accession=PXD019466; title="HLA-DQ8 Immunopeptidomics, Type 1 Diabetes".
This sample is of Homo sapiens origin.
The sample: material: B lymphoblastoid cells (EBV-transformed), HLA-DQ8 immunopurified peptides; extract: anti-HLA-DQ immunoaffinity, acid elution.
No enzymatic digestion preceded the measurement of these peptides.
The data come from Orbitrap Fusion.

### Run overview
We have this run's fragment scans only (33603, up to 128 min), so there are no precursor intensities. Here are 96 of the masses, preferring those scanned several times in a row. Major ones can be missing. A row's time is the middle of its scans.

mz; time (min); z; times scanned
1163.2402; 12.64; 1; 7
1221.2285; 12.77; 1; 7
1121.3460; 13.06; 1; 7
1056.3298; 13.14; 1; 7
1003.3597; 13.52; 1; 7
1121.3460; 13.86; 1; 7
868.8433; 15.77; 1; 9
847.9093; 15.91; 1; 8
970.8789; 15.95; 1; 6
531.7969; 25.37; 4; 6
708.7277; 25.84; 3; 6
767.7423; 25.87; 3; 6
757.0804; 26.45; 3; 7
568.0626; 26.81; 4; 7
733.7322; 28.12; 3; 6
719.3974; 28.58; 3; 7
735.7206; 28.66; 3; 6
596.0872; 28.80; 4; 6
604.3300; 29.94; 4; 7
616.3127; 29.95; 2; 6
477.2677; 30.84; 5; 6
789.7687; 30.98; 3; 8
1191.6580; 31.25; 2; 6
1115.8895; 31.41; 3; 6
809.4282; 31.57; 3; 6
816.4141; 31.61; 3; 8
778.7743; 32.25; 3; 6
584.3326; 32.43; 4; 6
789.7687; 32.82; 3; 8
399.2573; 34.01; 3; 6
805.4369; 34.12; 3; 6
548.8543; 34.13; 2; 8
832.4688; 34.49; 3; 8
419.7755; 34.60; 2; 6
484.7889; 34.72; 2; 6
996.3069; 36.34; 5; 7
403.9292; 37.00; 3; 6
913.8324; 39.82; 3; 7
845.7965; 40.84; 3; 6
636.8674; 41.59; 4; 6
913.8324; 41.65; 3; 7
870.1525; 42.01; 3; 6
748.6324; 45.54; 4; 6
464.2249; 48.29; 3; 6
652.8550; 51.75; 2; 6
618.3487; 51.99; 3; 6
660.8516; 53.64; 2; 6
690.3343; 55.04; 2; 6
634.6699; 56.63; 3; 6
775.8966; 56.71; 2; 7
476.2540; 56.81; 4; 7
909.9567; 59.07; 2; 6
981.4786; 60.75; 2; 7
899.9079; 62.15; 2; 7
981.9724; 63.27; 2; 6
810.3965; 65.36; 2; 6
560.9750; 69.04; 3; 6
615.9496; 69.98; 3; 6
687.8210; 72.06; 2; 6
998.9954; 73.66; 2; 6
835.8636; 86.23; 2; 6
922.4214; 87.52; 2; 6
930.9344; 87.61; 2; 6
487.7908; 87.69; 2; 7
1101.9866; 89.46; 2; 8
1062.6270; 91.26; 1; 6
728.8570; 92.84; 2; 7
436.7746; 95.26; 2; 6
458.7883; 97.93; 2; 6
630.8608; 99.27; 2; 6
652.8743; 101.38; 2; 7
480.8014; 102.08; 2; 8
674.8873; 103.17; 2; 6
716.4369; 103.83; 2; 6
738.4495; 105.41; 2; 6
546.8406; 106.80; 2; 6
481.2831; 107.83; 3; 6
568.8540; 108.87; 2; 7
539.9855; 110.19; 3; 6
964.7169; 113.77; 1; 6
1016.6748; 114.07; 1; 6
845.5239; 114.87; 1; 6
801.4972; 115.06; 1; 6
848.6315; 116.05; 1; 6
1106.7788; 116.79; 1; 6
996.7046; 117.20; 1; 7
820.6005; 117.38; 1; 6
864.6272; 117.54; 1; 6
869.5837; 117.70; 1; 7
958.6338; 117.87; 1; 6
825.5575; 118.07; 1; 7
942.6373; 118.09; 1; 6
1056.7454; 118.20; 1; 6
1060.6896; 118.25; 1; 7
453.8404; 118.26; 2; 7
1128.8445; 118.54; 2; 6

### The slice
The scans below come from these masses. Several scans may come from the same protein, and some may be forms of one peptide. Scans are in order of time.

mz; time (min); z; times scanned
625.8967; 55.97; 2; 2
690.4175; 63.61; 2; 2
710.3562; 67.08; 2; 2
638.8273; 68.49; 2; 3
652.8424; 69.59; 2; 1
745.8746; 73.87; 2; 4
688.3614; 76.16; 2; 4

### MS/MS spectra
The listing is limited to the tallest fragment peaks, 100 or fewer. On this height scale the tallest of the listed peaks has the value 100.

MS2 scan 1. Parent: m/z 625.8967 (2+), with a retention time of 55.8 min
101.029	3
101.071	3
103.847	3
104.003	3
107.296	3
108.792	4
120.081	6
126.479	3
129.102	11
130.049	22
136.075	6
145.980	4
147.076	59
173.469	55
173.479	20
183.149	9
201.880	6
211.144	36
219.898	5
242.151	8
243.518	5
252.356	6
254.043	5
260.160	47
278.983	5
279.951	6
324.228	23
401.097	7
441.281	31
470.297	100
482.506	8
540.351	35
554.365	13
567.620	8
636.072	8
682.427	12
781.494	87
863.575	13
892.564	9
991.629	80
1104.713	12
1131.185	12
Explained peaks: 147.08 is y1 +Q, 260.16 is y2 +I, 470.30 is y4 +PL, 242.15 is b2 +LQ, 441.28 is b4 +KA, 554.37 is b5 +I, 682.43 is b7 +GA, 781.49 is b8 +V, 991.63 is b10 +PL, 1104.71 is b11 +I, 130.05 is y1-NH3, 183.15 is internal PL-CO, 211.14 is internal PL, 324.23 is internal PLI, 101.07 is immonium Q
Proposed peptides:
* LQKAIGAVPLIQ (99%)
From: Cathepsin D (CTSD, P07339)

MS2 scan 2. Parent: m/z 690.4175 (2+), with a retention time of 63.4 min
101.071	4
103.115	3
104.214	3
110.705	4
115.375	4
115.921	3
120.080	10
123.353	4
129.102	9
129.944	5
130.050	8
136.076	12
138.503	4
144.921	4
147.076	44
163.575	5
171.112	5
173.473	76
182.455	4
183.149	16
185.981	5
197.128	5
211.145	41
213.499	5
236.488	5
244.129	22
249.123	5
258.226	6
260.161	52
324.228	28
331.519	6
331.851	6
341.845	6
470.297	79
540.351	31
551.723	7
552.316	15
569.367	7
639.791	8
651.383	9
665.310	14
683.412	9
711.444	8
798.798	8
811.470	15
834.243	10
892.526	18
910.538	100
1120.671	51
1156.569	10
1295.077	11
Relative to scan 1, this peptide measures about 129.04 Da heavier. Shared peaks include scan 1's y1, y2 and y4. Moved by the same mass: that scan's b5 to 683.41 (b6 here), b7 to 811.47 (b8 here), b8 to 910.54 (b9 here), b10 to 1120.67 (b11 here).
Explained peaks: 147.08 is y1 +Q, 260.16 is y2 +I, 470.30 is y4 +PL, 569.37 is y5 +V, 683.41 is b6, 811.47 is b8 +GA, 910.54 is b9 +V, 1120.67 is b11 +PL, 130.05 is y1-NH3, 552.32 is b5-H2O, 892.53 is b9-H2O, 171.11 is internal IG, 183.15 is internal PL-CO, 197.13 is internal VP, 211.15 is internal PL, 324.23 is internal PLI, 101.07 is immonium Q
Proposed peptides:
* ELQKAIGAVPLIQ (90%)
From: Cathepsin D (CTSD, P07339)

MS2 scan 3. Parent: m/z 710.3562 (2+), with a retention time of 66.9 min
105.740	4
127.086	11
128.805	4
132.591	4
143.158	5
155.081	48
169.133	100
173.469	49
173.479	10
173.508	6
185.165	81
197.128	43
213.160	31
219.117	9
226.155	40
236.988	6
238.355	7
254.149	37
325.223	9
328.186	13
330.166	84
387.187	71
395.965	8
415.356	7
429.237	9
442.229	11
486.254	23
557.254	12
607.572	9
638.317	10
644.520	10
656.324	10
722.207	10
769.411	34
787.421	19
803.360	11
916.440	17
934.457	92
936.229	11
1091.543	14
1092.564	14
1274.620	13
Explained peaks: 330.17 is y3 +PVD, 387.19 is y4 +G, 213.16 is b2 +IV, 328.19 is b3 +D, 429.24 is b4 +T, 486.25 is b5 +G, 787.42 is b8 +TSL, 934.46 is b9 +M[+15.9949], 656.32 is b7-H2O, 769.41 is b8-H2O, 916.44 is b9-H2O, 185.17 is a2, 127.09 is internal GP-CO, 155.08 is internal GP, 169.13 is internal PV-CO, 197.13 is internal PV, 254.15 is internal VGP
Proposed peptides:
* IVDTGTSLM[+15.9949]VGPVD (99%)
From: Cathepsin D (CTSD, P07339)

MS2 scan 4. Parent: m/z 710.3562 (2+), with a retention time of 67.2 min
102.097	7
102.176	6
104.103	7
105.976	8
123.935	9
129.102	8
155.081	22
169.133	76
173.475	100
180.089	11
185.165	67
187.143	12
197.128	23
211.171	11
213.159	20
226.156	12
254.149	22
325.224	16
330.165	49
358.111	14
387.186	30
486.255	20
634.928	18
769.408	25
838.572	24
The same precursor as scan 3 and at about the same time. The peaks in common include scan 3's b2, b5, y3 and y4.
Explained peaks: 330.17 is y3 +PVD, 387.19 is y4 +G, 213.16 is b2 +IV, 486.26 is b5 +DTG, 769.41 is b8-H2O, 185.17 is a2, 254.15 is internal VGP
Proposed peptides:
* IVDTGTSLM[+15.9949]VGPVD (90%)
From: Cathepsin D (CTSD, P07339)

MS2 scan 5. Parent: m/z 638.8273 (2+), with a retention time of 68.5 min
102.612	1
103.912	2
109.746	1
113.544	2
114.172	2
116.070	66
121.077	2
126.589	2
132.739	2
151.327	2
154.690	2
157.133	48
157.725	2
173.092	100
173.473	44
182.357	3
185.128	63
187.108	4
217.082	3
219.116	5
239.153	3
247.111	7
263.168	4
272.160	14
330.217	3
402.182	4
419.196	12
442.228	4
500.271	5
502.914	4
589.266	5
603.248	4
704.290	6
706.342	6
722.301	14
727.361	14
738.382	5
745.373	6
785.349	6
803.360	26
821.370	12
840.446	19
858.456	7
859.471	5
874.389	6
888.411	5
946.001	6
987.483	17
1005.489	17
Explained peaks: 116.07 is y1 +P, 173.09 is y2 +G, 272.16 is y3 +V, 419.20 is y4 +M[+15.9949], 185.13 is b2 +AI, 500.27 is b5 +VDT, 745.37 is b8 +GTS, 858.46 is b9 +L, 1005.49 is b10 +M[+15.9949], 727.36 is b8-H2O, 840.45 is b9-H2O, 987.48 is b10-H2O, 157.13 is a2, 217.08 is internal DT, 219.12 is internal M[+15.9949]V-CO, 247.11 is internal M[+15.9949]V
Proposed peptides:
* AIVDTGTSLM[+15.9949]VGP (99%)
From: Cathepsin D (CTSD, P07339)

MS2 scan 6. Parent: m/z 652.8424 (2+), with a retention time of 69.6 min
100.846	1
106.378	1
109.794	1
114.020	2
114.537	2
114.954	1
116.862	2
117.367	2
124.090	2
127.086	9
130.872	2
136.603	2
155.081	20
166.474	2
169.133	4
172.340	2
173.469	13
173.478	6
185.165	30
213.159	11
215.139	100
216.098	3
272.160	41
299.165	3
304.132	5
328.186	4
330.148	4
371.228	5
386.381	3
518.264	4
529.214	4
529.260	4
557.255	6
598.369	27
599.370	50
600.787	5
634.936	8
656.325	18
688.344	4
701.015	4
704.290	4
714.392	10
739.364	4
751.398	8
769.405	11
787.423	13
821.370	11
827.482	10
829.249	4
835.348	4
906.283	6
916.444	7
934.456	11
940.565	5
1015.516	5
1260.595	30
Against scan 3, this peptide measures about 115.03 Da lighter. Shared peaks include that scan's b2, b3, b8 and b9. Shifted by that mass: that scan's y3 to 215.14 (y2 here), y4 to 272.16 (y3 here).
Explained peaks: 215.14 is y2 +PV, 272.16 is y3 +G, 371.23 is y4 +V, 518.26 is y5 +M[+15.9949], 213.16 is b2 +IV, 328.19 is b3 +D, 787.42 is b8, 934.46 is b9 +M[+15.9949], 656.33 is b7-H2O, 769.41 is b8-H2O, 916.44 is b9-H2O, 1015.52 is b10-H2O, 185.17 is a2, 127.09 is internal GP-CO, 155.08 is internal GP, 304.13 is internal M[+15.9949]VG
Proposed peptides:
* IVDTGTSLM[+15.9949]VGPV (98%)
From: Cathepsin D (CTSD, P07339)

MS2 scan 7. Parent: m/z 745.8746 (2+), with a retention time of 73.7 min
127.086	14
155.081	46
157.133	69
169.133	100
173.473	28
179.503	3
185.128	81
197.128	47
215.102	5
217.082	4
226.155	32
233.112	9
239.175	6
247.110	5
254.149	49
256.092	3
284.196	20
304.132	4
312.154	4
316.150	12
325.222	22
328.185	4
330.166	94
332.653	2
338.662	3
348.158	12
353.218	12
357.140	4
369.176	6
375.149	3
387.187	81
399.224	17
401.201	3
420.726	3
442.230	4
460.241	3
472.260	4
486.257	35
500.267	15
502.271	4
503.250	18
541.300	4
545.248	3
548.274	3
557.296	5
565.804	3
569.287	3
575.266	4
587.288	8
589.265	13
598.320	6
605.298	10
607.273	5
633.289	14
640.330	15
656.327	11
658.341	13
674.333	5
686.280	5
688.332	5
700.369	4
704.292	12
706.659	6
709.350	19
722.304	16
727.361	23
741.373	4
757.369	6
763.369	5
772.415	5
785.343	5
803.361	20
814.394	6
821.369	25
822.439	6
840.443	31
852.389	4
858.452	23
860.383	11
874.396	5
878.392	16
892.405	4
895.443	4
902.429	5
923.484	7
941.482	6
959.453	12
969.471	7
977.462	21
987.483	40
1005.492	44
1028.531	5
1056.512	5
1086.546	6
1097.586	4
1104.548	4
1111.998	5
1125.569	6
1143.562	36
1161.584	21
Compared with scan 3, the neutral mass is about 71.04 Da heavier. Recurring here: scan 3's y3 and y4. Shifted by that mass: scan 3's b2 to 284.20 (b3 here), b3 to 399.22 (b4 here), b4 to 500.27 (b5 here), b5 to 557.30 (b6 here), b8 to 858.45 (b9 here).
Explained peaks: 233.11 is y2 +VD, 330.17 is y3 +P, 387.19 is y4 +G, 486.26 is y5 +V, 633.29 is y6 +M[+15.9949], 185.13 is b2 +AI, 284.20 is b3 +V, 399.22 is b4 +D, 500.27 is b5 +T, 557.30 is b6 +G, 658.34 is b7 +T, 858.45 is b9 +SL, 1005.49 is b10 +M[+15.9949], 1104.55 is b11 +V, 1161.58 is b12 +G, 215.10 is y2-H2O, 312.15 is y3-H2O, 369.18 is y4-H2O, 1028.53 is y11-CH4SO, 640.33 is b7-H2O, 727.36 is b8-H2O, 840.44 is b9-H2O, 987.48 is b10-H2O, 1086.55 is b11-H2O, 1097.59 is b12-CH4SO, 1143.56 is b12-H2O, 157.13 is a2, 127.09 is internal GP-CO, 155.08 is internal GP, 169.13 is internal PV-CO, 197.13 is internal PV, 217.08 is internal DT, 247.11 is internal M[+15.9949]V, 254.15 is internal VGP, 304.13 is internal M[+15.9949]VG, 316.15 is internal VDT, 328.19 is internal IVD, 348.16 is internal SLM[+15.9949], 353.22 is internal VGPV, 375.15 is internal DTGT
Proposed peptides:
* AIVDTGTSLM[+15.9949]VGPVD (99%)
From: Cathepsin D (CTSD, P07339)

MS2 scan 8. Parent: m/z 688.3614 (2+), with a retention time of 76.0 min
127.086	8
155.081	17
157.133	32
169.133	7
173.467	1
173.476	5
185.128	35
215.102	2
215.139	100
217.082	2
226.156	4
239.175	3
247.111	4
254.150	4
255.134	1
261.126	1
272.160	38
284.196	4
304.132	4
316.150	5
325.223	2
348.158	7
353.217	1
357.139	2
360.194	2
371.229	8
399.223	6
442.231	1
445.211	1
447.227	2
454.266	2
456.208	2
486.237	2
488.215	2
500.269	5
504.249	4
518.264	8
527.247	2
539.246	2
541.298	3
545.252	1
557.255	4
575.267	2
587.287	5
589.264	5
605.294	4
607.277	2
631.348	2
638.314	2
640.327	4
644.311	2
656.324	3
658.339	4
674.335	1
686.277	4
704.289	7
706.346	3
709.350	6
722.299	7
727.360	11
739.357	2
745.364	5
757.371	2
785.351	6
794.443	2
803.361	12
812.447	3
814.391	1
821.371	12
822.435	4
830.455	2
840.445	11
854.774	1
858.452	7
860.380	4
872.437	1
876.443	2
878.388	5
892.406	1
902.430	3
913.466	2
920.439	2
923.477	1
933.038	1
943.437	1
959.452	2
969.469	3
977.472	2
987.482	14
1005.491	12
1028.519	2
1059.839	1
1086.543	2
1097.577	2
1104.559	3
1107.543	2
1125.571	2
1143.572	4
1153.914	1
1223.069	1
Against scan 6, this peptide measures about 71.04 Da heavier. Recurring here: scan 6's y2, y3, y4 and y5. Moved by the same mass: that scan's b2 to 284.20 (b3 here), b3 to 399.22 (b4 here), b8 to 858.45 (b9 here), b9 to 1005.49 (b10 here).
Explained peaks: 215.14 is y2 +PV, 272.16 is y3 +G, 371.23 is y4 +V, 518.26 is y5 +M[+15.9949], 631.35 is y6 +L, 876.44 is y9 +GTS, 185.13 is b2 +AI, 284.20 is b3 +V, 399.22 is b4 +D, 500.27 is b5 +T, 658.34 is b7 +GT, 858.45 is b9 +SL, 1005.49 is b10 +M[+15.9949], 1104.56 is b11 +V, 254.15 is y3-H2O, 353.22 is y4-H2O, 454.27 is y5-CH4SO, 812.45 is y9-CH4SO, 1028.52 is y11-CH4SO, 640.33 is b7-H2O, 727.36 is b8-H2O, 840.45 is b9-H2O, 987.48 is b10-H2O, 1086.54 is b11-H2O, 1097.58 is b12-CH4SO, 1143.57 is b12-H2O, 157.13 is a2, 830.46 is a9, 127.09 is internal GP-CO, 155.08 is internal GP, 215.10 is internal VD, 217.08 is internal DT, 247.11 is internal M[+15.9949]V, 261.13 is internal LM[+15.9949], 304.13 is internal M[+15.9949]VG, 316.15 is internal VDT, 348.16 is internal SLM[+15.9949], 360.19 is internal LM[+15.9949]V, 447.23 is internal SLM[+15.9949]V
Proposed peptides:
* AIVDTGTSLM[+15.9949]VGPV (99%)
From: Cathepsin D (CTSD, P07339)

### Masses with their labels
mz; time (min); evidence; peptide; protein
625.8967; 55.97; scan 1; LQKAIGAVPLIQ; CTSD
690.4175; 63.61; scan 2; ELQKAIGAVPLIQ; CTSD
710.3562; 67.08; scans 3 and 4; IVDTGTSLM[+15.9949]VGPVD; CTSD
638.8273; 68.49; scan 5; AIVDTGTSLM[+15.9949]VGP; CTSD
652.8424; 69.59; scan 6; IVDTGTSLM[+15.9949]VGPV; CTSD
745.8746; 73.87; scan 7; AIVDTGTSLM[+15.9949]VGPVD; CTSD
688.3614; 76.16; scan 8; AIVDTGTSLM[+15.9949]VGPV; CTSD

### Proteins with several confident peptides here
- Scans 1, 2, 3, 4, 5, 6, 7 and 8: 7 peptides of Cathepsin D (CTSD, P07339). These scans cover residues 292-306 and 310-322 of its 412 residues.